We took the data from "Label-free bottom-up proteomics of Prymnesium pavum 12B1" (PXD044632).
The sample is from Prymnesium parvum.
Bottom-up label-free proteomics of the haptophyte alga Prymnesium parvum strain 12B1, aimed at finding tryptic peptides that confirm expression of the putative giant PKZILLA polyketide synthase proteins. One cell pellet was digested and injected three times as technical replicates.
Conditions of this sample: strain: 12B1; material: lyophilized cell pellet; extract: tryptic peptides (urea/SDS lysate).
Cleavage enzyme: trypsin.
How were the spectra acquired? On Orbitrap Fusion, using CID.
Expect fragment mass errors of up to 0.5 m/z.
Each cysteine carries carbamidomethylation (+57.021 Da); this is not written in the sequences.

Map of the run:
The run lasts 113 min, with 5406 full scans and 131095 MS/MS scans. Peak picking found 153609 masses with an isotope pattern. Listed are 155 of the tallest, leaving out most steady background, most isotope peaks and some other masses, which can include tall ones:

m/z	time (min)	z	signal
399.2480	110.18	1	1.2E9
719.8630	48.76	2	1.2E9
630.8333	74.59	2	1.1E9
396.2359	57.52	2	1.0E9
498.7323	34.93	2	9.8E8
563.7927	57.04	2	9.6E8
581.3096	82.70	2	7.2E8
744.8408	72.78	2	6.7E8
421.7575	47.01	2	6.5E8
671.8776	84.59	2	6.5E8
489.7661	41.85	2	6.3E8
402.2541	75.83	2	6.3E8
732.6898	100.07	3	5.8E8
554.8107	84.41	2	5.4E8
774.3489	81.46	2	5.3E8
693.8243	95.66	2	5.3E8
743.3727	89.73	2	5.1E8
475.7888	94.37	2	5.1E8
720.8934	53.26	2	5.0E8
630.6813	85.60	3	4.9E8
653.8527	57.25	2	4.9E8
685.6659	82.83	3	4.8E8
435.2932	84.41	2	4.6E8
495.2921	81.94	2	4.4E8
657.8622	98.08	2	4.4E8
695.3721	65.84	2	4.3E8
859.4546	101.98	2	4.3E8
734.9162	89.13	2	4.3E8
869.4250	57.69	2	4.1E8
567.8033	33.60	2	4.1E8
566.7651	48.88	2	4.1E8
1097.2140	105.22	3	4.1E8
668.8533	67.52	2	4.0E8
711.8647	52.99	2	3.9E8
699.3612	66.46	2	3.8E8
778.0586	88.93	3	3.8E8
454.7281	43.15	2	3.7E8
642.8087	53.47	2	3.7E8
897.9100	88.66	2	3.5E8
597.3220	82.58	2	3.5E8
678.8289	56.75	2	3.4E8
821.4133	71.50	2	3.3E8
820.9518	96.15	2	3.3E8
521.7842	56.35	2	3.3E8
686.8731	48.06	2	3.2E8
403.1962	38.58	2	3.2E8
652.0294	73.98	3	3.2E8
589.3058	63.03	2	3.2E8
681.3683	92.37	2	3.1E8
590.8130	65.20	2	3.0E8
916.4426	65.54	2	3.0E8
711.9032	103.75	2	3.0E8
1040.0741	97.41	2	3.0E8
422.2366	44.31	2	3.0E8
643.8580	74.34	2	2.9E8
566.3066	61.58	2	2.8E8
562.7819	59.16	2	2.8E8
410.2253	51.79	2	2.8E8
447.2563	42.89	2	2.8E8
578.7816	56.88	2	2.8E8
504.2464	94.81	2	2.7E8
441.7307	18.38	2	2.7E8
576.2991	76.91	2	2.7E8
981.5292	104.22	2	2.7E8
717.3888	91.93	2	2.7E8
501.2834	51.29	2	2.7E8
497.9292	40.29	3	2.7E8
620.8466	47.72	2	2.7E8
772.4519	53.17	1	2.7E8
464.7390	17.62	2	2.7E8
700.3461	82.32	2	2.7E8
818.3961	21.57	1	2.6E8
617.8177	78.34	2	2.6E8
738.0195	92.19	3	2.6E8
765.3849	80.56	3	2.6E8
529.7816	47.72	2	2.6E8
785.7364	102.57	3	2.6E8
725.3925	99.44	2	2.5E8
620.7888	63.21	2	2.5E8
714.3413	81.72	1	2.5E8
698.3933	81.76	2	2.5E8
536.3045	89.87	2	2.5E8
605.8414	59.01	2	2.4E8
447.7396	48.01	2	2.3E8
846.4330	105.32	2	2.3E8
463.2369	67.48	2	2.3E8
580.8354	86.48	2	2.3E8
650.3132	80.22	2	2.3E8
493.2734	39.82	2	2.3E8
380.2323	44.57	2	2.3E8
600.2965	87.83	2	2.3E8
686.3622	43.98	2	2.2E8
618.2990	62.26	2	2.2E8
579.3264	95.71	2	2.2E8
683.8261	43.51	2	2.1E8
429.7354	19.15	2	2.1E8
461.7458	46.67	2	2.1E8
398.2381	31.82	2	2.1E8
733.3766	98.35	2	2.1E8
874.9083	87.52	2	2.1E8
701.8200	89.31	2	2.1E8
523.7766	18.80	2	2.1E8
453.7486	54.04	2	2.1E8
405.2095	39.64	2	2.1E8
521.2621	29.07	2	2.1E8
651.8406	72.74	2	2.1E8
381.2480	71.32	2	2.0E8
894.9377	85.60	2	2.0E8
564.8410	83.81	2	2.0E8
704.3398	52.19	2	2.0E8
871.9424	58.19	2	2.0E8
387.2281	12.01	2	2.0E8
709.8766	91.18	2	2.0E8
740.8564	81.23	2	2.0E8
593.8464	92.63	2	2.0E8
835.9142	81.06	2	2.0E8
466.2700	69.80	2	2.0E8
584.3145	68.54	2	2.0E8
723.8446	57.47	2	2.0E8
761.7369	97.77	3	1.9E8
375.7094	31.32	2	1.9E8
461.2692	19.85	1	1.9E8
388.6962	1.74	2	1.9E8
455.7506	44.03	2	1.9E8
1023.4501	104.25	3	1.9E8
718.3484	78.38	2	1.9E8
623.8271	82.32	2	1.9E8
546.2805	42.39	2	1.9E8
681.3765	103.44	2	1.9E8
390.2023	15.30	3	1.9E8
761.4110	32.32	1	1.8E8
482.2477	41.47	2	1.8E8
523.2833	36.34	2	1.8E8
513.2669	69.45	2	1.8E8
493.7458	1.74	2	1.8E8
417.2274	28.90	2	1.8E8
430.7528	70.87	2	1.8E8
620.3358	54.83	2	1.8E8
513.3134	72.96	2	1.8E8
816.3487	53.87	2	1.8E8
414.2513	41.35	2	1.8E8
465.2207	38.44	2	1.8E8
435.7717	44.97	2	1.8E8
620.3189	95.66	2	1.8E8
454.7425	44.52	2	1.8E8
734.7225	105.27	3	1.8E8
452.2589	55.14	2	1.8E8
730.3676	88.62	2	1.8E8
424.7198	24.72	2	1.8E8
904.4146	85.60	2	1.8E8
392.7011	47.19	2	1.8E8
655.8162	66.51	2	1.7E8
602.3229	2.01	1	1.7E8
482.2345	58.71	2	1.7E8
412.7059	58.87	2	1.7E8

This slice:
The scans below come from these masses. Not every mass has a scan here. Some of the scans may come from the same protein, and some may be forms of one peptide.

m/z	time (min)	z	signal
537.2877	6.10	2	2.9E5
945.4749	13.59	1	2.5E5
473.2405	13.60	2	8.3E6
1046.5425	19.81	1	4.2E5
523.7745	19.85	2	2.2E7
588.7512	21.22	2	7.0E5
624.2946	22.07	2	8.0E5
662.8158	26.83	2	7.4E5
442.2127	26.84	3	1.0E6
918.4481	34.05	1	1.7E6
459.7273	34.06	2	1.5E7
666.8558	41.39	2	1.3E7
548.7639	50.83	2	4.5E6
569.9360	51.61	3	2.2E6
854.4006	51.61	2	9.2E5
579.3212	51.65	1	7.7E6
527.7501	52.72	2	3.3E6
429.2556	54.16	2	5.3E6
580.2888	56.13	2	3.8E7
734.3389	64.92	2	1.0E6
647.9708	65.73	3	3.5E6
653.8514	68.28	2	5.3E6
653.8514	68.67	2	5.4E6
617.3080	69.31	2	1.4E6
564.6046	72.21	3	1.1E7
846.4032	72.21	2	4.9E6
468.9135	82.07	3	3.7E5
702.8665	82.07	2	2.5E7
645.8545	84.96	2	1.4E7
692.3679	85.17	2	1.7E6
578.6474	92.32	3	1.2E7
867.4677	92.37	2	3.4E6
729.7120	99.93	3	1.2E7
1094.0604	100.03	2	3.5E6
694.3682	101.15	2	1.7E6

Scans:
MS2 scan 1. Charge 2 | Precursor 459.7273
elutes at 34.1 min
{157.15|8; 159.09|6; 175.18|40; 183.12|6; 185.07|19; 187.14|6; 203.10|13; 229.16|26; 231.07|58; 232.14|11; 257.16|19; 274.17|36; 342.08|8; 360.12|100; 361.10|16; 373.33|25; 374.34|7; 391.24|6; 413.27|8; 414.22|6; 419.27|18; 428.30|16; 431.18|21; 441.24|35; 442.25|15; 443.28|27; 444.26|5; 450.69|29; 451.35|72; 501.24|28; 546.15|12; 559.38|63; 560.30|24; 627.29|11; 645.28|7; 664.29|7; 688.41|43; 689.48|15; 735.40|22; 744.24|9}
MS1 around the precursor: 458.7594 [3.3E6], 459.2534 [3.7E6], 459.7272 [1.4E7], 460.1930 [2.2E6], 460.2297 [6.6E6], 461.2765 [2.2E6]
Peak labels:
  175.18 y1
  274.17 y2
  373.33 y3
  559.38 y5
  688.41 y6
  231.07 b2
  360.12 b3
  546.15 b5
  645.28 b6
  744.24 b7
  157.15 y1-H2O
  257.16 y2-NH3
  443.28 y4-NH3
  342.08 b3-H2O
  441.24 b4-H2O
  627.29 b6-H2O
  203.10 a2
  431.18 a4
  450.69 parent-H2O 2+
  361.10 b3 M+1
  374.34 y3 M+1
  444.26 y4-NH3 M+1
  560.30 y5 M+1
  689.48 y6 M+1
Proposed sequence: DDEVSVVR (0.98)
From: KOW domain-containing protein (AB1Y20_018822, A0AB34JSG5)

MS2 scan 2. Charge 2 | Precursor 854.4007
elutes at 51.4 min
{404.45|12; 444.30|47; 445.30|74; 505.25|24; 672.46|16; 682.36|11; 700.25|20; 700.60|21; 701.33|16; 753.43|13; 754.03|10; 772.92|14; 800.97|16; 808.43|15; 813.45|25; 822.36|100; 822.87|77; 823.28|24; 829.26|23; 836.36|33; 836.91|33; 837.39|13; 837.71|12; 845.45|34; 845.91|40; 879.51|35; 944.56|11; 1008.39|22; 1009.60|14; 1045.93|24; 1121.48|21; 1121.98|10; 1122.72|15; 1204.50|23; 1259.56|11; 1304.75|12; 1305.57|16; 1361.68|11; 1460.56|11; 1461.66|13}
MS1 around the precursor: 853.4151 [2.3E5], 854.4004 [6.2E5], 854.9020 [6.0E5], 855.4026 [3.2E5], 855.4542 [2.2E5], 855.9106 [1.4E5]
Peak labels:
  404.45 y4
  505.25 y5
  879.51 y8
  1008.39 y9
  1121.48 y10
  753.43 y13 2+
  700.25 b6
  829.26 b7
  1304.75 b11
  1361.68 b12
  1460.56 b13
  682.36 b6-H2O
  845.45 parent-H2O 2+
  1461.66 b13 M+1
Proposed sequence: TTCSHIENM(+15.99)ITGVTK (0.99)
From: Large ribosomal subunit protein uL6 alpha-beta domain-containing protein (AB1Y20_003292, A0AB34JEE3)

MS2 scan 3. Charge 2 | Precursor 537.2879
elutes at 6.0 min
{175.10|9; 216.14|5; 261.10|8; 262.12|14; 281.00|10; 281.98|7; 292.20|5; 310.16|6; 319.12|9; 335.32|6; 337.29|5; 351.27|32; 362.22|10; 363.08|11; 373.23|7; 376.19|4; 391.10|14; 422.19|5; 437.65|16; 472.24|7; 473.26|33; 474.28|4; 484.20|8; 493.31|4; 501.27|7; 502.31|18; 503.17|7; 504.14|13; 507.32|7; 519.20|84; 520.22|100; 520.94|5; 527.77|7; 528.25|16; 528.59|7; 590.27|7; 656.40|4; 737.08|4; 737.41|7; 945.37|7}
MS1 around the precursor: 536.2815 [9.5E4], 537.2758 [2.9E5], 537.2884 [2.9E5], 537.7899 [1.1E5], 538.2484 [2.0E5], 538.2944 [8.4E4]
Peak labels:
  590.27 y6
  737.41 y7
  437.65 y8 2+
  945.37 y9
  473.26 y9 2+
  337.29 b3
  484.20 b4
  656.40 b6
  216.14 y2-H2O
  472.24 y5-NH3
  319.12 b3-H2O
  528.25 parent-H2O 2+
Proposed sequence: KAHFTAPSSK (0.99)
From: KOW domain-containing protein (AB1Y20_018822, A0AB34JSG5)

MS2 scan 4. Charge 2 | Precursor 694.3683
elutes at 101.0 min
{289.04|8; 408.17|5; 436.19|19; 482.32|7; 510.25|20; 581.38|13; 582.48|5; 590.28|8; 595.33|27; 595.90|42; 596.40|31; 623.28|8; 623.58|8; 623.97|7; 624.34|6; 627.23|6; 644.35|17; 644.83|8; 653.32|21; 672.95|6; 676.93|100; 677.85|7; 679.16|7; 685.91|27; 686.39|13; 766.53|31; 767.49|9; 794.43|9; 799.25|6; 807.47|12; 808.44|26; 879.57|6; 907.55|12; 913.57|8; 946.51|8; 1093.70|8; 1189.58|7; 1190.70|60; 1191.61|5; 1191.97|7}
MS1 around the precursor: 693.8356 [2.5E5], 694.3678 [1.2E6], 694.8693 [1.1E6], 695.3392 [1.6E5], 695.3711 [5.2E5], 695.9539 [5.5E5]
Peak labels:
  595.33 y5
  807.47 y7
  1189.58 y10
  644.35 y11 2+
  482.32 b4
  581.38 b5
  582.48 b5 M+1
Proposed sequence: TPPWVIVGEYAR (0.90)
From: Uncharacterized protein (AB1Y20_012059, A0AB34IME0)

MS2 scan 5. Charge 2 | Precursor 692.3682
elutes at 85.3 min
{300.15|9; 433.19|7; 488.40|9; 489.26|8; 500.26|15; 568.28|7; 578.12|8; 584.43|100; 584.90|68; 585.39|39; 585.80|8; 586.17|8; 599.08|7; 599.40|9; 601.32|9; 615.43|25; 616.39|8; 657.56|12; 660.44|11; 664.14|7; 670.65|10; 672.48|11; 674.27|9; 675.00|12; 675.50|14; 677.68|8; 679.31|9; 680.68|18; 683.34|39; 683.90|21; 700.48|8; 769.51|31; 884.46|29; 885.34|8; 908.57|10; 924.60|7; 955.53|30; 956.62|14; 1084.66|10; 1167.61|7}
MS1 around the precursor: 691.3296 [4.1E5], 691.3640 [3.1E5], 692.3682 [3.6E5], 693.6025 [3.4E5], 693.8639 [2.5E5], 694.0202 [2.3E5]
Peak labels:
  488.40 y4
  601.32 y5
  672.48 y6
  769.51 y7
  884.46 y8
  955.53 y9
  1084.66 y10
  599.40 y11 2+
  300.15 b3
  500.26 b5
  615.43 b6
  584.43 y5-NH3
  683.34 parent-H2O 2+
  616.39 b6 M+1
  885.34 y8 M+1
  956.62 y9 M+1
Proposed sequence: ADLEADPAIELVK (0.99)
From: Dynamin GTPase (AB1Y20_020098, A0AB34JTP5)

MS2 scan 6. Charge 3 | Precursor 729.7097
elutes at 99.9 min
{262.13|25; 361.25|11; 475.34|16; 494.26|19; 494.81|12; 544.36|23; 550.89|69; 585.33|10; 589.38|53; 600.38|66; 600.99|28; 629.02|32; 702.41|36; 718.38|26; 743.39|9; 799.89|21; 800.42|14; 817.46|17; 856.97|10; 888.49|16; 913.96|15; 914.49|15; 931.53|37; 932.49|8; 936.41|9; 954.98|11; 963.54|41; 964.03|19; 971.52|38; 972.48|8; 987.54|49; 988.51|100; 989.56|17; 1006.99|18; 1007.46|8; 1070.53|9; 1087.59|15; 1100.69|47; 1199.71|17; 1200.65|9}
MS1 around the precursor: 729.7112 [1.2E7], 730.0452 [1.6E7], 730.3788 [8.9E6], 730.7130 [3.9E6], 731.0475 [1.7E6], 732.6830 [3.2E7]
Peak labels:
  361.25 y3
  475.34 y4
  589.38 y5
  702.41 y6
  817.46 y7
  931.53 y8
  988.51 y9
  1087.59 y10
  544.36 y10 2+
  600.99 y11 2+
  888.49 b8
  987.54 b9
  494.26 b9 2+
  1100.69 b10
  550.89 b10 2+
  1199.71 b11
  600.38 b11 2+
  629.02 b12 2+
  743.39 b14 2+
  799.89 b15 2+
  856.97 b16 2+
  913.96 b17 2+
  963.54 b18 2+
  971.52 y9-NH3
  1070.53 y10-NH3
  262.13 y2 or a3
  1006.99 y18 2+ or b19 2+
  932.49 y8 M+1
  972.48 y9-NH3 M+1
  989.56 y9 M+1
Proposed sequence: SSDIKDEIVLVGNDINNVSR (0.99)
From: Large ribosomal subunit protein uL6 alpha-beta domain-containing protein (AB1Y20_003292, A0AB34JEE3)

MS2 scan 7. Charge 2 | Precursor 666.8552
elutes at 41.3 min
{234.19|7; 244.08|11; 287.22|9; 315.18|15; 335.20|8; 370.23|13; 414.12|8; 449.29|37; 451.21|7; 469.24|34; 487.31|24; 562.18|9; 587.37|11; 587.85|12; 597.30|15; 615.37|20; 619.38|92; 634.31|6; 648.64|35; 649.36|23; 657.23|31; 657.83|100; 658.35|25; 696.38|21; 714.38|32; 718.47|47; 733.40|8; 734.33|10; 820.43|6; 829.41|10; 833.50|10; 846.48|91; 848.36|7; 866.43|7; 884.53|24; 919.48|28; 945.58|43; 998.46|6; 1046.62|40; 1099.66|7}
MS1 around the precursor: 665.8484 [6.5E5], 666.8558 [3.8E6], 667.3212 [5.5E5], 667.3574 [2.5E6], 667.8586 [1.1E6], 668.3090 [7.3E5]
Peak labels:
  234.19 y2
  335.20 y3
  449.29 y4
  619.38 y6
  718.47 y7
  846.48 y8
  945.58 y9
  1046.62 y10
  587.85 y12 2+
  287.22 b4
  487.31 b6
  615.37 b7
  714.38 b8
  884.53 b10
  998.46 b11
  829.41 y8-NH3
  370.23 b5-H2O
  469.24 b6-H2O
  597.30 b7-H2O
  696.38 b8-H2O
  866.43 b10-H2O
  587.37 a7
  657.83 parent-H2O 2+
Proposed sequence: ASGATVQVGINTSK (0.99)
From: KOW domain-containing protein (AB1Y20_018822, A0AB34JSG5)

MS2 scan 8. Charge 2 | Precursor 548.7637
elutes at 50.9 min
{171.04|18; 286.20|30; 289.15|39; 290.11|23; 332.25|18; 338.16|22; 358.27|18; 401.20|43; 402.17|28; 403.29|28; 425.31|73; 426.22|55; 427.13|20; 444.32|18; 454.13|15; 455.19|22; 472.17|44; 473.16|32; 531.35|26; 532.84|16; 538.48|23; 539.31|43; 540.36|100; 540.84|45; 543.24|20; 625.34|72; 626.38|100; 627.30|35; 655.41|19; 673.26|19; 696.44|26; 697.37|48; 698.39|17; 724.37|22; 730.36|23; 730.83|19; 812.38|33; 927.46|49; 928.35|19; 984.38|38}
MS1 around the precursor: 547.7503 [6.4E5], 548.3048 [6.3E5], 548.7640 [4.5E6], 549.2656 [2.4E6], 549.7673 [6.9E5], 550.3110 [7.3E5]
Peak labels:
  338.16 y2
  425.31 y3
  538.48 y4
  625.34 y5
  696.44 y6
  171.04 b2
  286.20 b3
  401.20 b4
  472.17 b5
  539.31 parent-H2O 2+
Proposed sequence: LGDDASLSYR (0.99)
From: Uncharacterized protein (AB1Y20_012059, A0AB34IME0)

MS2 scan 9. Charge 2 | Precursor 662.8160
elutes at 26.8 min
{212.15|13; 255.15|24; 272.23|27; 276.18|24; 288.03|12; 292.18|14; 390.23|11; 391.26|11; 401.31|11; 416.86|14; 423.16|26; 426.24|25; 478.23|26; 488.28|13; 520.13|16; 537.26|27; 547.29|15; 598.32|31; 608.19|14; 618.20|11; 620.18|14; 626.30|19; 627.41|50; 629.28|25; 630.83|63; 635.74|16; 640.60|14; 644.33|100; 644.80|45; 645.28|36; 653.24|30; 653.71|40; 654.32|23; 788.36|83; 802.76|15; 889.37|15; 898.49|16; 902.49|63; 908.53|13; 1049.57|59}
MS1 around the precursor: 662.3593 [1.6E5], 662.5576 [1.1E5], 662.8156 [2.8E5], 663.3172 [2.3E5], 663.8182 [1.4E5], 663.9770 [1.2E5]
Peak labels:
  391.26 y3
  478.23 y4
  788.36 y7
  902.49 y8
  1049.57 y9
  276.18 b2
  423.16 b3
  537.26 b4
  653.71 parent-H2O 2+
Proposed sequence: M(+15.99)KFNPNVSSER (0.99)
From: KOW domain-containing protein (AB1Y20_018822, A0AB34JSG5)

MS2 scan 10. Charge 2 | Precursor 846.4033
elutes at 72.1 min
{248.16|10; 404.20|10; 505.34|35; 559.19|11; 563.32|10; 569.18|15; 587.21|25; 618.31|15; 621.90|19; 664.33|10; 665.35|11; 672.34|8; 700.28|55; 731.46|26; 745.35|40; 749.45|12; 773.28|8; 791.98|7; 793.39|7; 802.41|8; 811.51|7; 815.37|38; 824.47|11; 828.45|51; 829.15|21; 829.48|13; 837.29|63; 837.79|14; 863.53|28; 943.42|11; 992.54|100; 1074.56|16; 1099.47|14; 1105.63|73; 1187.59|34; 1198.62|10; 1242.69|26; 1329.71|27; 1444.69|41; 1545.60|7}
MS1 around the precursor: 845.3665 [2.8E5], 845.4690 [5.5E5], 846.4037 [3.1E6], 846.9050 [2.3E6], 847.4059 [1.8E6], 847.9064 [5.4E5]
Against scan 2, this peptide measures about 15.99 Da lighter. Shared peaks include scan 2's b6, y4 and y5. Moved by the same mass, divided by the ion's charge: that scan's b13 to 1444.69, y8 to 863.53, y9 to 992.54, y10 to 1105.63, y13 2+ to 745.35.
Peak labels:
  248.16 y2
  404.20 y4
  505.34 y5
  618.31 y6
  749.45 y7
  863.53 y8
  992.54 y9
  1105.63 y10
  1242.69 y11
  621.90 y11 2+
  1329.71 y12
  665.35 y12 2+
  745.35 y13 2+
  587.21 b5
  700.28 b6
  943.42 b8
  1074.56 b9
  1187.59 b10
  1444.69 b13
  1545.60 b14
  731.46 y7-H2O
  569.18 b5-H2O
  811.51 b7-H2O
  559.19 a5
  672.34 a6
  837.29 parent-H2O 2+
Proposed sequence: TTCSHIENMITGVTK (0.99)
From: Large ribosomal subunit protein uL6 alpha-beta domain-containing protein (AB1Y20_003292, A0AB34JEE3)

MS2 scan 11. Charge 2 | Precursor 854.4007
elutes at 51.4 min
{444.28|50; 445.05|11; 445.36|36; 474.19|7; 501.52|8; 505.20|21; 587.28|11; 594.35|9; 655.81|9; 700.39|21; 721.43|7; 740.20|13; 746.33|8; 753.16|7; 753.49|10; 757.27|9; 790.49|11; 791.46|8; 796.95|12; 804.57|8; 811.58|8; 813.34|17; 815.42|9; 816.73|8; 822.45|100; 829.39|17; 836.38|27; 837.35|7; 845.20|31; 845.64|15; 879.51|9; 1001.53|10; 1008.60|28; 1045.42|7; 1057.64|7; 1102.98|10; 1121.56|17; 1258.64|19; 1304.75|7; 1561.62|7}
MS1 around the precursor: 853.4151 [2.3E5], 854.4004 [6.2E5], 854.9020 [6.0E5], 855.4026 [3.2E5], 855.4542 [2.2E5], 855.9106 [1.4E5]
Same precursor as scan 2 and at about the same time. Recurring here: scan 2's b6, b7, b11, y8, y9, y10 and y13 2+.
Peak labels:
  879.51 y8
  1008.60 y9
  1121.56 y10
  1258.64 y11
  753.49 y13 2+
  587.28 b5
  700.39 b6
  829.39 b7
  1304.75 b11
  1561.62 b14
  505.20 y5 or y9 2+
  845.20 parent-H2O 2+
Proposed sequence: TTCSHIENM(+15.99)ITGVTK (0.99)
From: Large ribosomal subunit protein uL6 alpha-beta domain-containing protein (AB1Y20_003292, A0AB34JEE3)

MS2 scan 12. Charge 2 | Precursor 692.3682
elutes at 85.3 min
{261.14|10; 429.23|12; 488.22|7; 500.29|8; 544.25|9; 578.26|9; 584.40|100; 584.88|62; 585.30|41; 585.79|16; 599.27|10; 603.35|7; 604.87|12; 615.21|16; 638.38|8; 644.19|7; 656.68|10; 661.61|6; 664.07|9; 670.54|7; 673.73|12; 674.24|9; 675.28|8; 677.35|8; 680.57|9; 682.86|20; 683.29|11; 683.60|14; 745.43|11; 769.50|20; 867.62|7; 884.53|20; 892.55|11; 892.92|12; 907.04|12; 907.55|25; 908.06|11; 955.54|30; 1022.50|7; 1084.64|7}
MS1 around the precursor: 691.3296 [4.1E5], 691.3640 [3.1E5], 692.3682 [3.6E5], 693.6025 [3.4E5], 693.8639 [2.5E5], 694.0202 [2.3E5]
The same precursor as scan 5 and at about the same time. The peaks in common include scan 5's b5, b6, y4, y7, y8, y9, y10 and y11 2+.
Peak labels:
  488.22 y4
  769.50 y7
  884.53 y8
  955.54 y9
  1084.64 y10
  599.27 y11 2+
  429.23 b4
  500.29 b5
  615.21 b6
  584.40 y5-NH3
  867.62 y8-NH3
  683.60 parent-H2O 2+
Proposed sequence: ADLEADPAIELVK (0.99)
From: Dynamin GTPase (AB1Y20_020098, A0AB34JTP5)

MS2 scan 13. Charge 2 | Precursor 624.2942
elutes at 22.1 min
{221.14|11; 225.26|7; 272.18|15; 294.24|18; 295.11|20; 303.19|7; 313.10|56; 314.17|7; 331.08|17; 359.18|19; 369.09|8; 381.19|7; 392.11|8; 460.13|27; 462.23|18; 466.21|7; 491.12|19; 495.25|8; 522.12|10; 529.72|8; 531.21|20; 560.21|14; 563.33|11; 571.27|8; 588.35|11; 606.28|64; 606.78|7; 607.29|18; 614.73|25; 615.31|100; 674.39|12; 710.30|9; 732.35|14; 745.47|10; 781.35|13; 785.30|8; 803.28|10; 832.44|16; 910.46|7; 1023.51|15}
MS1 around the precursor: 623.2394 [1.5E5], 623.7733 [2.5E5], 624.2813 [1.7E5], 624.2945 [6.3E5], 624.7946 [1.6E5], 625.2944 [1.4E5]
Peak labels:
  272.18 y2
  359.18 y3
  674.39 y6
  745.47 y7
  832.44 y8
  531.21 y11 2+
  615.31 parent-H2O 2+
Proposed sequence: SVAGTSADEASPR (0.99)
From: STAS domain-containing protein (AB1Y20_023590, A0AB34JGP6)

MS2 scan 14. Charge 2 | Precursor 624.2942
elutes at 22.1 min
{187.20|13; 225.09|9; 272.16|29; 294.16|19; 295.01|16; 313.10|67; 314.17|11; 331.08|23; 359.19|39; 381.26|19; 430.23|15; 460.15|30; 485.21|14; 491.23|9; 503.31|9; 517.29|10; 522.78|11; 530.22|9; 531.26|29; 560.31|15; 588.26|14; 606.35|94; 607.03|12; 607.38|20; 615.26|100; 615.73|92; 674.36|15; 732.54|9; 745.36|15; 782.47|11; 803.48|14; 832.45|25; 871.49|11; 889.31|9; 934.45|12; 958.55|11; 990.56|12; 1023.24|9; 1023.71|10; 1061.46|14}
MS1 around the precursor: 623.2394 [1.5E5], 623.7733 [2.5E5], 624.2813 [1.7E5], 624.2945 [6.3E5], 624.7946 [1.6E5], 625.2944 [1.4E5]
Same precursor as scan 13 and at about the same time. Recurring here: that scan's y2, y3, y6, y7, y8 and y11 2+.
Peak labels:
  272.16 y2
  359.19 y3
  430.23 y4
  674.36 y6
  745.36 y7
  832.45 y8
  990.56 y10
  1061.46 y11
  531.26 y11 2+
  187.20 b2
  503.31 b6
  889.31 b10
  485.21 b6-H2O
  615.26 parent-H2O 2+
Proposed sequence: SVAGTSADEASPR (0.99)
From: STAS domain-containing protein (AB1Y20_023590, A0AB34JGP6)

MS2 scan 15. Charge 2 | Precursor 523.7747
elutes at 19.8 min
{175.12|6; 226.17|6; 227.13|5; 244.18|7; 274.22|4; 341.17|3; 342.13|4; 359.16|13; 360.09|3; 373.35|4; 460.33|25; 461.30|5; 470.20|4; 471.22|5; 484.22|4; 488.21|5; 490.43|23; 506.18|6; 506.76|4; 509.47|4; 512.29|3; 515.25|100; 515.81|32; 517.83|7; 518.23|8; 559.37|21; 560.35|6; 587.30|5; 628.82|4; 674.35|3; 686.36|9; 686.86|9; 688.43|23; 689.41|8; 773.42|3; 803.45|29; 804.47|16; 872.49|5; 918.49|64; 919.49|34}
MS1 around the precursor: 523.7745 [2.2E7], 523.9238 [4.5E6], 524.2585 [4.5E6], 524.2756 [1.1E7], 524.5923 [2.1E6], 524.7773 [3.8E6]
Compared with scan 1, this peptide measures about 128.09 Da heavier. Recurring here: scan 1's y1, y2, y3, y5 and y6. Moved by the same mass: that scan's b2 to 359.16 (b3 here), b3 to 488.21 (b4 here), b5 to 674.35 (b6 here), b6 to 773.42 (b7 here), b7 to 872.49 (b8 here).
Peak labels:
  175.12 y1
  274.22 y2
  373.35 y3
  460.33 y4
  559.37 y5
  688.43 y6
  803.45 y7
  918.49 y8
  244.18 b2
  359.16 b3
  488.21 b4
  587.30 b5
  674.35 b6
  773.42 b7
  872.49 b8
  226.17 b2-H2O
  341.17 b3-H2O
  342.13 b3-NH3
  470.20 b4-H2O
  471.22 b4-NH3
  360.09 b3 M+1
  461.30 y4 M+1
  560.35 y5 M+1
  689.41 y6 M+1
  804.47 y7 M+1
  919.49 y8 M+1
Proposed sequence: KDDEVSVVR (0.99)
From: KOW domain-containing protein (AB1Y20_018822, A0AB34JSG5)

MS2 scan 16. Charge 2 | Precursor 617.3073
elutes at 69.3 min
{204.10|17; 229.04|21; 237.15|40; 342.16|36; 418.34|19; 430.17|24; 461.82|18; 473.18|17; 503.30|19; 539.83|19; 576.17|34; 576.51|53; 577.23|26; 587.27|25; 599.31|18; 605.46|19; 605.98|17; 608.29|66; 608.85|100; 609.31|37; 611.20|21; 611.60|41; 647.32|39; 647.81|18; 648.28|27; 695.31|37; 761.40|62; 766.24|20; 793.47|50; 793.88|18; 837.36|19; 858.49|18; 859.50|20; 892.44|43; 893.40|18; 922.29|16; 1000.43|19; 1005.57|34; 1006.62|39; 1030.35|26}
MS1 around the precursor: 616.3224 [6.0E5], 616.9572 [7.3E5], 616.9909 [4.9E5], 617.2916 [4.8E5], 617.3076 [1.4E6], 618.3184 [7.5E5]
Peak labels:
  204.10 y2
  418.34 y4
  576.17 y6
  647.32 y7
  761.40 y8
  892.44 y9
  1005.57 y10
  503.30 y10 2+
  229.04 b2
  342.16 b3
  473.18 b4
  587.27 b5
  1030.35 b10
  608.29 parent-H2O 2+
  893.40 y9 M+1
Proposed sequence: IDLMNAGTDVGK (0.99)
From: Dynamin GTPase (AB1Y20_020098, A0AB34JTP5)

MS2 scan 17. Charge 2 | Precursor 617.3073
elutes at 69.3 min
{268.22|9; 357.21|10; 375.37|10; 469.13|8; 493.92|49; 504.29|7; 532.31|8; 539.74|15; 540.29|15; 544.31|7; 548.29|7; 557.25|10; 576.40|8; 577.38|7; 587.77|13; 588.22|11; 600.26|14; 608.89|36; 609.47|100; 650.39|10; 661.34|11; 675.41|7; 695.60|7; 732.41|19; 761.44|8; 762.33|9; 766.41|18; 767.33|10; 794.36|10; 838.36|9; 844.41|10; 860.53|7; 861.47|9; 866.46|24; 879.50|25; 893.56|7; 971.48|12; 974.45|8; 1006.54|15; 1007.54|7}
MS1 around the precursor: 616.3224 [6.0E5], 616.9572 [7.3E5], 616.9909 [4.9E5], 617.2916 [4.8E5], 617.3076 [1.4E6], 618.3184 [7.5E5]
Peak labels:
  576.40 y6
  761.44 y8
Proposed sequence: IDLMNAGTDVGK (0.70)
From: Dynamin GTPase (AB1Y20_020098, A0AB34JTP5), if the peptide is right

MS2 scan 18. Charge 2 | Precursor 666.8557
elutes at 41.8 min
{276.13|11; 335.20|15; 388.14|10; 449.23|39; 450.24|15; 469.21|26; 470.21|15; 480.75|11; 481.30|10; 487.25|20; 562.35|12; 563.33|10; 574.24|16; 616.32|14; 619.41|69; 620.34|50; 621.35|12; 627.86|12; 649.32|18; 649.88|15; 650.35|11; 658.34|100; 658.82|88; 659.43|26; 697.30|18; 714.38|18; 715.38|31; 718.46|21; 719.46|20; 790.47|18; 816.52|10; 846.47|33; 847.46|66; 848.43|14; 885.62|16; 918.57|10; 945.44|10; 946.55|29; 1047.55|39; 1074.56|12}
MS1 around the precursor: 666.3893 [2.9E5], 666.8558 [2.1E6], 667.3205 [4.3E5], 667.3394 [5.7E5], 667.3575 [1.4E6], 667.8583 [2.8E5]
Same precursor as scan 7. The peaks in common include scan 7's b6, b8, y3, y4, y6, y7, y8 and y9.
Peak labels:
  335.20 y3
  449.23 y4
  562.35 y5
  619.41 y6
  718.46 y7
  846.47 y8
  945.44 y9
  388.14 b5
  487.25 b6
  714.38 b8
  469.21 b6-H2O
  697.30 b8-NH3
  658.34 parent-H2O 2+
  658.82 parent-NH3 2+
  450.24 y4 M+1
Proposed sequence: ASGATVQVGINTSK (0.99)
From: KOW domain-containing protein (AB1Y20_018822, A0AB34JSG5)

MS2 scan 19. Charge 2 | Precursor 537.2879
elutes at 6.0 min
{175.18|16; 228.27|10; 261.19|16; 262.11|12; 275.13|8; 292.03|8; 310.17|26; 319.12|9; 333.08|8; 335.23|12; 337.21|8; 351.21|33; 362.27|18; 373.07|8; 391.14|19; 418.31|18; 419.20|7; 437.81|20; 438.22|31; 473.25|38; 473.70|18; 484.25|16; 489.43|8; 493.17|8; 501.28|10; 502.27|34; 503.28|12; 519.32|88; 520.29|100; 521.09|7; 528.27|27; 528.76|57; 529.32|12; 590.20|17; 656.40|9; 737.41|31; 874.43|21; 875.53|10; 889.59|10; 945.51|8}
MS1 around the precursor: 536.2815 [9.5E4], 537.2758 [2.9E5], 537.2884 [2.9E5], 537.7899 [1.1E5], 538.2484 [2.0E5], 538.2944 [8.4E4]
Same precursor as scan 3 and at about the same time. Recurring here: scan 3's b3, b4, b6, y6, y7, y9 and y9 2+.
Peak labels:
  418.31 y4
  489.43 y5
  590.20 y6
  737.41 y7
  874.43 y8
  438.22 y8 2+
  945.51 y9
  473.25 y9 2+
  337.21 b3
  484.25 b4
  656.40 b6
  319.12 b3-H2O
  528.76 parent-H2O 2+
  419.20 y4 M+1
  875.53 y8 M+1
Proposed sequence: KAHFTAPSSK (0.99)
From: KOW domain-containing protein (AB1Y20_018822, A0AB34JSG5)

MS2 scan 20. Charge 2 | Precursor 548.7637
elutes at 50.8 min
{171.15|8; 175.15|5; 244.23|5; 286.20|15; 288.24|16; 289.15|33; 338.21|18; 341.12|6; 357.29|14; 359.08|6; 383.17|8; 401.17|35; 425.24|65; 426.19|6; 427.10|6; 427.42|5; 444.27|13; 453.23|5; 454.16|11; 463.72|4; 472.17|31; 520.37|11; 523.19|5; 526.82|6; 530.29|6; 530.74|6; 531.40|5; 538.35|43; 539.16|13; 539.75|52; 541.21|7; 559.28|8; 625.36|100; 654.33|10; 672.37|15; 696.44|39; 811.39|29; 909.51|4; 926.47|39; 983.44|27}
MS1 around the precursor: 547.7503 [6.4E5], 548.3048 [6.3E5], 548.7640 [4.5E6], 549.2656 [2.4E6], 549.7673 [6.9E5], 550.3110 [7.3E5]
The same precursor as scan 8 and at about the same time. The peaks in common include scan 8's b3, b4, b5, y2, y3, y4, y5 and y6.
Peak labels:
  175.15 y1
  338.21 y2
  425.24 y3
  538.35 y4
  625.36 y5
  696.44 y6
  811.39 y7
  926.47 y8
  463.72 y8 2+
  983.44 y9
  171.15 b2
  286.20 b3
  401.17 b4
  472.17 b5
  559.28 b6
  672.37 b7
  520.37 y4-H2O
  909.51 y8-NH3
  383.17 b4-H2O
  454.16 b5-H2O
  541.21 b6-H2O
  654.33 b7-H2O
  444.27 a5
  539.75 parent-H2O 2+
  426.19 y3 M+1
  539.16 y4 M+1
Proposed sequence: LGDDASLSYR (0.99)
From: Uncharacterized protein (AB1Y20_012059, A0AB34IME0)

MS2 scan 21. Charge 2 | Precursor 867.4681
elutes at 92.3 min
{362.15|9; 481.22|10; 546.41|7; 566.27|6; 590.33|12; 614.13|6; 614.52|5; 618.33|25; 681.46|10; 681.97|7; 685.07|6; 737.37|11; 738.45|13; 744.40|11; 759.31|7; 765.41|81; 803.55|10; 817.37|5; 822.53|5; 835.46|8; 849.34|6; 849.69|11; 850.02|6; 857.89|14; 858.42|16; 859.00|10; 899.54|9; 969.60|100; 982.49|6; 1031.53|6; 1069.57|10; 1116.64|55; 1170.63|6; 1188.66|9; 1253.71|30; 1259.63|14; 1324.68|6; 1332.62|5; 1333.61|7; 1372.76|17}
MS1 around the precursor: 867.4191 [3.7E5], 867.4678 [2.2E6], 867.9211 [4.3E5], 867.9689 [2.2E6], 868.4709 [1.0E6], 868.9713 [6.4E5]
Peak labels:
  362.15 y3
  546.41 y5
  759.31 y7
  969.60 y9
  1116.64 y10
  1253.71 y11
  1324.68 y12
  744.40 y13 2+
  481.22 b4
  618.33 b5
  765.41 b6
  1188.66 b10
  1259.63 b11
  1372.76 b12
  1170.63 b10-H2O
  590.33 a5
  737.37 a6
  858.42 parent-H2O 2+
Proposed sequence: FVYAHFPINVALTNK (0.99)
From: Large ribosomal subunit protein uL6 alpha-beta domain-containing protein (AB1Y20_003292, A0AB34JEE3)

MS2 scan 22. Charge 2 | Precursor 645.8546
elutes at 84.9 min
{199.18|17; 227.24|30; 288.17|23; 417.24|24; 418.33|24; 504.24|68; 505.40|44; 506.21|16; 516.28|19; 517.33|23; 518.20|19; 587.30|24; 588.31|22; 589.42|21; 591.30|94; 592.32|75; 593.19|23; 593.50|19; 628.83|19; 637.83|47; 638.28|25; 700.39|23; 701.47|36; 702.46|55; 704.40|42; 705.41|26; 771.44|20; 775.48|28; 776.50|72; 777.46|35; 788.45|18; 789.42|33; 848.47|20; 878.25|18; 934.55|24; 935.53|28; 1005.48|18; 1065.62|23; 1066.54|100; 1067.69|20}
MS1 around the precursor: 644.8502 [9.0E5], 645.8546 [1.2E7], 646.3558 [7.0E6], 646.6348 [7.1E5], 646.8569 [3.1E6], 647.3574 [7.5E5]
Peak labels:
  288.17 y2
  417.24 y3
  504.24 y4
  591.30 y5
  704.40 y6
  775.48 y7
  227.24 b2
  516.28 b5
  587.30 b6
  700.39 b7
  199.18 a2
  637.83 parent-NH3 2+
Proposed sequence: IIMSAALSSELR (0.99)
From: KOW domain-containing protein (AB1Y20_018822, A0AB34JSG5)

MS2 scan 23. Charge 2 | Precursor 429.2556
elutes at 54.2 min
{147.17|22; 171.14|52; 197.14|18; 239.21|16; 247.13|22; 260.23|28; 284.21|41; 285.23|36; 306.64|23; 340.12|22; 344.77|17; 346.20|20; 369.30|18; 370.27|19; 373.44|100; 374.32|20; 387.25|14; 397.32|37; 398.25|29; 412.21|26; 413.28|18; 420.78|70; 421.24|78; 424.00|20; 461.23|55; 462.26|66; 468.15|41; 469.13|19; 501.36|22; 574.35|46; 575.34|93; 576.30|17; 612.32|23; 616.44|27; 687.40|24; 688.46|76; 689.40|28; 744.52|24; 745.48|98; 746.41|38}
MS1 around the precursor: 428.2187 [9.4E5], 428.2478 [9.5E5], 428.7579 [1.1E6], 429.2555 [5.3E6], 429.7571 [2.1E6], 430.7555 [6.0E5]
Peak labels:
  147.17 y1
  346.20 y3
  461.23 y4
  574.35 y5
  687.40 y6
  744.52 y7
  171.14 b2
  284.21 b3
  397.32 b4
  369.30 a4
  421.24 parent-NH3 2+
Proposed sequence: IGLLDQAK (0.99)
From: Uncharacterized protein (AB1Y20_012059, A0AB34IME0)

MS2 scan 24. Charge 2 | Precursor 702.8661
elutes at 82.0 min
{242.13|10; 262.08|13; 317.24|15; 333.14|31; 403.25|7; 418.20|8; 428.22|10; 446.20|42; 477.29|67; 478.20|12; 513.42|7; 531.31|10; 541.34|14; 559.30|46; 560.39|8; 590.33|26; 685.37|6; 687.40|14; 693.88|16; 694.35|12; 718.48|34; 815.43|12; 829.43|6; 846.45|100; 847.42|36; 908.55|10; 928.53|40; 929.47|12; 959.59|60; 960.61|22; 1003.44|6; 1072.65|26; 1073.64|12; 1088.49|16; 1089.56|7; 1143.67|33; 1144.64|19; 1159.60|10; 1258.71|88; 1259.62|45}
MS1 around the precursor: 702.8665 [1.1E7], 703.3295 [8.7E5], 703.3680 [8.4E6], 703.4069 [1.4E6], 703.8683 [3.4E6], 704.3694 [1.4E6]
Peak labels:
  317.24 y3
  477.29 y4
  590.33 y5
  718.48 y6
  846.45 y7
  959.59 y8
  1072.65 y9
  1143.67 y10
  262.08 b2
  333.14 b3
  446.20 b4
  559.30 b5
  687.40 b6
  815.43 b7
  928.53 b8
  1088.49 b9
  1159.60 b10
  1258.71 b11
  829.43 y7-NH3
  428.22 b4-H2O
  541.34 b5-H2O
  418.20 a4
  531.31 a5
  693.88 parent-H2O 2+
  478.20 y4 M+1
  560.39 b5 M+1
  847.42 y7 M+1
  929.47 b8 M+1
  960.61 y8 M+1
  1073.64 y9 M+1
  1089.56 b9 M+1
  1144.64 y10 M+1
  1259.62 b11 M+1
Proposed sequence: TCALIQQICAVK (0.99)
From: Large ribosomal subunit protein uL6 alpha-beta domain-containing protein (AB1Y20_003292, A0AB34JEE3)

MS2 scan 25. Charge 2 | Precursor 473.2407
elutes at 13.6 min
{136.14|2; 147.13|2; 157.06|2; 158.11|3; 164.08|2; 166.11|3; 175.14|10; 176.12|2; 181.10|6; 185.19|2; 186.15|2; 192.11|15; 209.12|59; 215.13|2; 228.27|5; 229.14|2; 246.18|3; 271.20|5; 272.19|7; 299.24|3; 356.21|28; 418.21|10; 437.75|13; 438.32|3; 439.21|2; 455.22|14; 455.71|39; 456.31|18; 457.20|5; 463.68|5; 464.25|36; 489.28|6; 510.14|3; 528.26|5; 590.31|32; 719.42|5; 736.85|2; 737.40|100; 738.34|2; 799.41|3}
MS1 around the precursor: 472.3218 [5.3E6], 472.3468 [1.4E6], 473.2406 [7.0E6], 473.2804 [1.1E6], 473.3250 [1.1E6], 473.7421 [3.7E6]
Compared with scan 3, the neutral mass is about 128.09 Da lighter. Shared peaks include scan 3's y6, y7 and y8 2+. Shifted by that mass: scan 3's b3 to 209.12 (b2 here), b4 to 356.21 (b3 here), b6 to 528.26 (b5 here).
Peak labels:
  147.13 y1
  418.21 y4
  489.28 y5
  590.31 y6
  737.40 y7
  437.75 y8 2+
  209.12 b2
  356.21 b3
  457.20 b4
  528.26 b5
  799.41 b8
  719.42 y7-H2O
  192.11 b2-NH3
  181.10 a2
  464.25 parent-H2O 2+
  738.34 y7 M+1
Proposed sequence: AHFTAPSSK (0.99)
From: KOW domain-containing protein (AB1Y20_018822, A0AB34JSG5)

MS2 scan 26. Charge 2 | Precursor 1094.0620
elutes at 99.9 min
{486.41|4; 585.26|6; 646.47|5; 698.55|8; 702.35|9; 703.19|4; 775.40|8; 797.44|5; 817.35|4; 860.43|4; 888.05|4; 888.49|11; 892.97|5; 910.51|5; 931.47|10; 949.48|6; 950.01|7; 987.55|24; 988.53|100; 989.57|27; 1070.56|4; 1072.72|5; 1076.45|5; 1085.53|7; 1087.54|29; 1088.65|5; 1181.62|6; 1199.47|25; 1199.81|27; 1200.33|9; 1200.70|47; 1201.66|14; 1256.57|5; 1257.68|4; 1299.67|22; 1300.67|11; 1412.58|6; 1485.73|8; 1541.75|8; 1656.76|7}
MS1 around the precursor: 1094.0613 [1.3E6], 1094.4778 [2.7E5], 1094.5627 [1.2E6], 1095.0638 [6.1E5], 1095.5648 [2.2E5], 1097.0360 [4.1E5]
Same neutral mass as scan 6, at another charge and at about the same time. Recurring here: scan 6's b8, b9, b11, y6, y7, y8, y9 and y10.
Peak labels:
  702.35 y6
  817.35 y7
  931.47 y8
  988.53 y9
  1087.54 y10
  1200.70 y11
  1299.67 y12
  1541.75 y14
  1656.76 y15
  892.97 y16 2+
  949.48 y17 2+
  646.47 b6
  775.40 b7
  888.49 b8
  987.55 b9
  1199.81 b11
  1256.57 b12
  1485.73 b14
  1070.56 y10-NH3
  1181.62 b11-H2O
  860.43 a8
  1072.72 a10
  703.19 y6 M+1
  989.57 y9 M+1
  1088.65 y10 M+1
  1201.66 y11 M+1
  1257.68 b12 M+1
  1300.67 y12 M+1
Proposed sequence: SSDIKDEIVLVGNDINNVSR (0.99)
From: Large ribosomal subunit protein uL6 alpha-beta domain-containing protein (AB1Y20_003292, A0AB34JEE3)

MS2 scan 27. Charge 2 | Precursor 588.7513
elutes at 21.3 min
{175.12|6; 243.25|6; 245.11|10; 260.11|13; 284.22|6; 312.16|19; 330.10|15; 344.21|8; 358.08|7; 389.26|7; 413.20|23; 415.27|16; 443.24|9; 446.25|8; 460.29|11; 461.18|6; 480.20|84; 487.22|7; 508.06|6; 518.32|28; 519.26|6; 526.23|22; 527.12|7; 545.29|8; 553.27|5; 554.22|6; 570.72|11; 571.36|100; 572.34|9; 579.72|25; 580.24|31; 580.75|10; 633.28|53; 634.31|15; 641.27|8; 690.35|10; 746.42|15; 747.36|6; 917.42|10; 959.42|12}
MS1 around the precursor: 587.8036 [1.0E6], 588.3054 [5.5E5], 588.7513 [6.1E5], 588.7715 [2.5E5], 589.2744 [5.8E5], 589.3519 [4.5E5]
Peak labels:
  518.32 y5
  260.11 y5 2+
  633.28 y6
  746.42 y7
  959.42 b9
  443.24 y4-H2O
  284.22 b3-H2O
  413.20 b4-H2O
  526.23 b5-H2O
  641.27 b6-H2O
  579.72 parent-H2O 2+
  519.26 y5 M+1
  527.12 b5-H2O M+1
  634.31 y6 M+1
  747.36 y7 M+1
Proposed sequence: EGDELDGDQAK (0.99)
From: Ribosome assembly factor mrt4 (AB1Y20_014241, A0AB34IH36)

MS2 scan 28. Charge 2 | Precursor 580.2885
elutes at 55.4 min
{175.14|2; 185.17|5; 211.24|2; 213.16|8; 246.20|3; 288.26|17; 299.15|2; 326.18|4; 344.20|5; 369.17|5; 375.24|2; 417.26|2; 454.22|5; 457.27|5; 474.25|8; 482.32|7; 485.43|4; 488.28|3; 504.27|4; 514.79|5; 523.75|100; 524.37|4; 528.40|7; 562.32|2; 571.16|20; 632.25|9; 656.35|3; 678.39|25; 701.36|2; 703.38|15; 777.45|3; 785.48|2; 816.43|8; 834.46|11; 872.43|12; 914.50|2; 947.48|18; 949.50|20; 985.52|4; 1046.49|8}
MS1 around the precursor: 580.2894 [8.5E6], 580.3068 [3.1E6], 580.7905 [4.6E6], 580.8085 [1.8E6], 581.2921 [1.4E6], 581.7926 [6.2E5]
Peak labels:
  175.14 y1
  288.26 y2
  417.26 y3
  678.39 y5
  777.45 y6
  834.46 y7
  949.50 y8
  1046.49 y9
  523.75 y9 2+
  211.24 b2
  326.18 b3
  482.32 b5
  872.43 b8
  985.52 b9
  816.43 y7-H2O
  571.16 parent-H2O 2+
Proposed sequence: IPDGVTCEIR (0.99)
From: Large ribosomal subunit protein uL6 alpha-beta domain-containing protein (AB1Y20_003292, A0AB34JEE3)

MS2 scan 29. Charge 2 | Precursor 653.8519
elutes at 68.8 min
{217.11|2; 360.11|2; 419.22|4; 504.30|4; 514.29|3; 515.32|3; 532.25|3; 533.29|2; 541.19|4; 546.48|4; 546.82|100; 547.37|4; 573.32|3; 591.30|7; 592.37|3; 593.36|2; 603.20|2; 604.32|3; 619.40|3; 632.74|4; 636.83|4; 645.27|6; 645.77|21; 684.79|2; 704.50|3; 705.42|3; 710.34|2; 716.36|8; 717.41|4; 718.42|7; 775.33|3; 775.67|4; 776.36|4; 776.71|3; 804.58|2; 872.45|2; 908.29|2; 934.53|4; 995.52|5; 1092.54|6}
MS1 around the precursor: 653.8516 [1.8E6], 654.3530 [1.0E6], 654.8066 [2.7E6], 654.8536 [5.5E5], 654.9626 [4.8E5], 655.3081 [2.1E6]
Against scan 22, the neutral mass is about 15.99 Da heavier. Recurring here: scan 22's y5 and y6. Moved by the same mass: that scan's b5 to 532.25, b6 to 603.20, b7 to 716.36.
Peak labels:
  591.30 y5
  704.50 y6
  532.25 b5
  603.20 b6
  716.36 b7
  573.32 y5-H2O
  514.29 b5-H2O
  872.45 b9-H2O
  645.77 parent-NH3 2+
  592.37 y5 M+1
  717.41 b7 M+1
Proposed sequence: IIM(+15.99)SAALSSELR (0.90)
From: KOW domain-containing protein (AB1Y20_018822, A0AB34JSG5)

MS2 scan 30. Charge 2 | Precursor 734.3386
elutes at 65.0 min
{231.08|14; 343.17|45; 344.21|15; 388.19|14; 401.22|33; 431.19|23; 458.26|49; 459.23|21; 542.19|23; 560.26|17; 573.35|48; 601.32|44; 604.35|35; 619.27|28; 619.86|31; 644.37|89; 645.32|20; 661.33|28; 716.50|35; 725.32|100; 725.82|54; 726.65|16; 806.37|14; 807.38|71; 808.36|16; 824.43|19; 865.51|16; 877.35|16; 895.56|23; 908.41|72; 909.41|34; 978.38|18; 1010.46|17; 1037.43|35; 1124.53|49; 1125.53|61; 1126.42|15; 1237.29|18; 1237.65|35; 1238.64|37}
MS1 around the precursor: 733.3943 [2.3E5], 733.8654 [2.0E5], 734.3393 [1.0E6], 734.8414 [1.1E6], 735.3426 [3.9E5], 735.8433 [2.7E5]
Peak labels:
  343.17 y3
  458.26 y4
  573.35 y5
  644.37 y6
  807.38 y7
  908.41 y8
  1037.43 y9
  1124.53 y10
  1237.65 y11
  619.27 y11 2+
  231.08 b2
  344.21 b3
  431.19 b4
  560.26 b5
  661.33 b6
  824.43 b7
  895.56 b8
  1010.46 b9
  1125.53 b10
  542.19 b5-H2O
  806.37 b7-H2O
  877.35 b8-H2O
  725.32 parent-H2O 2+
  645.32 y6 M+1
  808.36 y7 M+1
  909.41 y8 M+1
  1126.42 b10 M+1
Proposed sequence: MVLSETYADDPAR (0.99)
From: Uncharacterized protein (AB1Y20_012059, A0AB34IME0)

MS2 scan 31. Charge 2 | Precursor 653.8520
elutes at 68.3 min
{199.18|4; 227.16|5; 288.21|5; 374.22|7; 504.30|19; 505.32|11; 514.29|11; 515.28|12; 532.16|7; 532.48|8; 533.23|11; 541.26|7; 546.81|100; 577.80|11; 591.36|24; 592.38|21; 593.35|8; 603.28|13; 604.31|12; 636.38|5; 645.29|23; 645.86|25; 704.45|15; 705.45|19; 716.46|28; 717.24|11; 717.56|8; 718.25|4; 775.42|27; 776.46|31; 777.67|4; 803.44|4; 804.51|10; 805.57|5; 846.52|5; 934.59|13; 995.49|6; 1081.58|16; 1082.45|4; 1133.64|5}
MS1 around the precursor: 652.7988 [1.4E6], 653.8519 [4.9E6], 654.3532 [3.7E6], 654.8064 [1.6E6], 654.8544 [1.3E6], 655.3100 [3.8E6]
The same precursor as scan 29. The peaks in common include scan 29's b6, b7, y5 and y6.
Peak labels:
  288.21 y2
  504.30 y4
  591.36 y5
  704.45 y6
  775.42 y7
  846.52 y8
  227.16 b2
  374.22 b3
  603.28 b6
  716.46 b7
  803.44 b8
  514.29 b5-H2O
  515.28 b5-NH3
  199.18 a2
Proposed sequence: IIM(+15.99)SAALSSELR (0.99)
From: KOW domain-containing protein (AB1Y20_018822, A0AB34JSG5)

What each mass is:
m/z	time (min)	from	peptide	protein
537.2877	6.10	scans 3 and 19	KAHFTAPSSK	KOW domain-containing protein (A0AB34JSG5)
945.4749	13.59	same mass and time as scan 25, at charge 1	AHFTAPSSK	KOW domain-containing protein (A0AB34JSG5)
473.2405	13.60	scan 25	AHFTAPSSK	KOW domain-containing protein (A0AB34JSG5)
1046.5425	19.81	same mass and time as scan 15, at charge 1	KDDEVSVVR	KOW domain-containing protein (A0AB34JSG5)
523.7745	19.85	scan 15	KDDEVSVVR	KOW domain-containing protein (A0AB34JSG5)
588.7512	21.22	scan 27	EGDELDGDQAK	Ribosome assembly factor mrt4 (A0AB34IH36)
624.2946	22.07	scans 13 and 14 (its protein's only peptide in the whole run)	SVAGTSADEASPR	STAS domain-containing protein (A0AB34JGP6) (rests on one peptide)
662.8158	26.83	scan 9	M(+15.99)KFNPNVSSER	KOW domain-containing protein (A0AB34JSG5)
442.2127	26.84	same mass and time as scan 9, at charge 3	M(+15.99)KFNPNVSSER	KOW domain-containing protein (A0AB34JSG5)
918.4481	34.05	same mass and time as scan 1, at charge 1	DDEVSVVR	KOW domain-containing protein (A0AB34JSG5)
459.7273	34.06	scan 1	DDEVSVVR	KOW domain-containing protein (A0AB34JSG5)
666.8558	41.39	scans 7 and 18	ASGATVQVGINTSK	KOW domain-containing protein (A0AB34JSG5)
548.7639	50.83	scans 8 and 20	LGDDASLSYR	Uncharacterized protein (A0AB34IME0)
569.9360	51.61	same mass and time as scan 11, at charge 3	TTCSHIENM(+15.99)ITGVTK	Large ribosomal subunit protein uL6 alpha-beta domain-containing protein (A0AB34JEE3)
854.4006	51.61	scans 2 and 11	TTCSHIENM(+15.99)ITGVTK	Large ribosomal subunit protein uL6 alpha-beta domain-containing protein (A0AB34JEE3)
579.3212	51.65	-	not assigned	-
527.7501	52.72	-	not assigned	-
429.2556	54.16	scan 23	IGLLDQAK	Uncharacterized protein (A0AB34IME0)
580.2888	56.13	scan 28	IPDGVTCEIR	Large ribosomal subunit protein uL6 alpha-beta domain-containing protein (A0AB34JEE3)
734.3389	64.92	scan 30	MVLSETYADDPAR	Uncharacterized protein (A0AB34IME0)
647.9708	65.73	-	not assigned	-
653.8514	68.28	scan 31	IIM(+15.99)SAALSSELR	KOW domain-containing protein (A0AB34JSG5)
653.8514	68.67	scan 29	IIM(+15.99)SAALSSELR	KOW domain-containing protein (A0AB34JSG5)
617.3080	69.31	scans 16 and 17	IDLMNAGTDVGK	Dynamin GTPase (A0AB34JTP5)
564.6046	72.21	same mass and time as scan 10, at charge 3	TTCSHIENMITGVTK	Large ribosomal subunit protein uL6 alpha-beta domain-containing protein (A0AB34JEE3)
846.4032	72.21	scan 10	TTCSHIENMITGVTK	Large ribosomal subunit protein uL6 alpha-beta domain-containing protein (A0AB34JEE3)
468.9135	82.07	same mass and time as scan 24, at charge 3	TCALIQQICAVK	Large ribosomal subunit protein uL6 alpha-beta domain-containing protein (A0AB34JEE3)
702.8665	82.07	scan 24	TCALIQQICAVK	Large ribosomal subunit protein uL6 alpha-beta domain-containing protein (A0AB34JEE3)
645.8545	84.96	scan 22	IIMSAALSSELR	KOW domain-containing protein (A0AB34JSG5)
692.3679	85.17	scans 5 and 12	ADLEADPAIELVK	Dynamin GTPase (A0AB34JTP5)
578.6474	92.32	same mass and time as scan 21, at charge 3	FVYAHFPINVALTNK	Large ribosomal subunit protein uL6 alpha-beta domain-containing protein (A0AB34JEE3)
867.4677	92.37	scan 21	FVYAHFPINVALTNK	Large ribosomal subunit protein uL6 alpha-beta domain-containing protein (A0AB34JEE3)
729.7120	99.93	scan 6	SSDIKDEIVLVGNDINNVSR	Large ribosomal subunit protein uL6 alpha-beta domain-containing protein (A0AB34JEE3)
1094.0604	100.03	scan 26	SSDIKDEIVLVGNDINNVSR	Large ribosomal subunit protein uL6 alpha-beta domain-containing protein (A0AB34JEE3)
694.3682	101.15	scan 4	TPPWVIVGEYAR	Uncharacterized protein (A0AB34IME0)

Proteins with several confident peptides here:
- Scans 1, 3, 7, 9, 15, 18, 19, 22, 25, 29 and 31: 7 peptides of KOW domain-containing protein (AB1Y20_018822, A0AB34JSG5). These scans cover residues 1-11, 16-25, 28-39, 51-59 and 89-102 of its 145 residues.
- Scans 2, 6, 10, 11, 21, 24, 26 and 28: 5 peptides of Large ribosomal subunit protein uL6 alpha-beta domain-containing protein (AB1Y20_003292, A0AB34JEE3). These scans cover residues 12-21, 70-84, 92-106 and 135-166 of its 188 residues.
- Scans 4, 8, 20, 23 and 30: 4 peptides of Uncharacterized protein (AB1Y20_012059, A0AB34IME0). These scans cover residues 47-56, 74-94 and 127-138 of its 283 residues.
- Scans 5, 12 and 16: 2 peptides of Dynamin GTPase (AB1Y20_020098, A0AB34JTP5). These scans cover residues 341-353 and 369-380 of its 769 residues. Scan 17 may belong here too.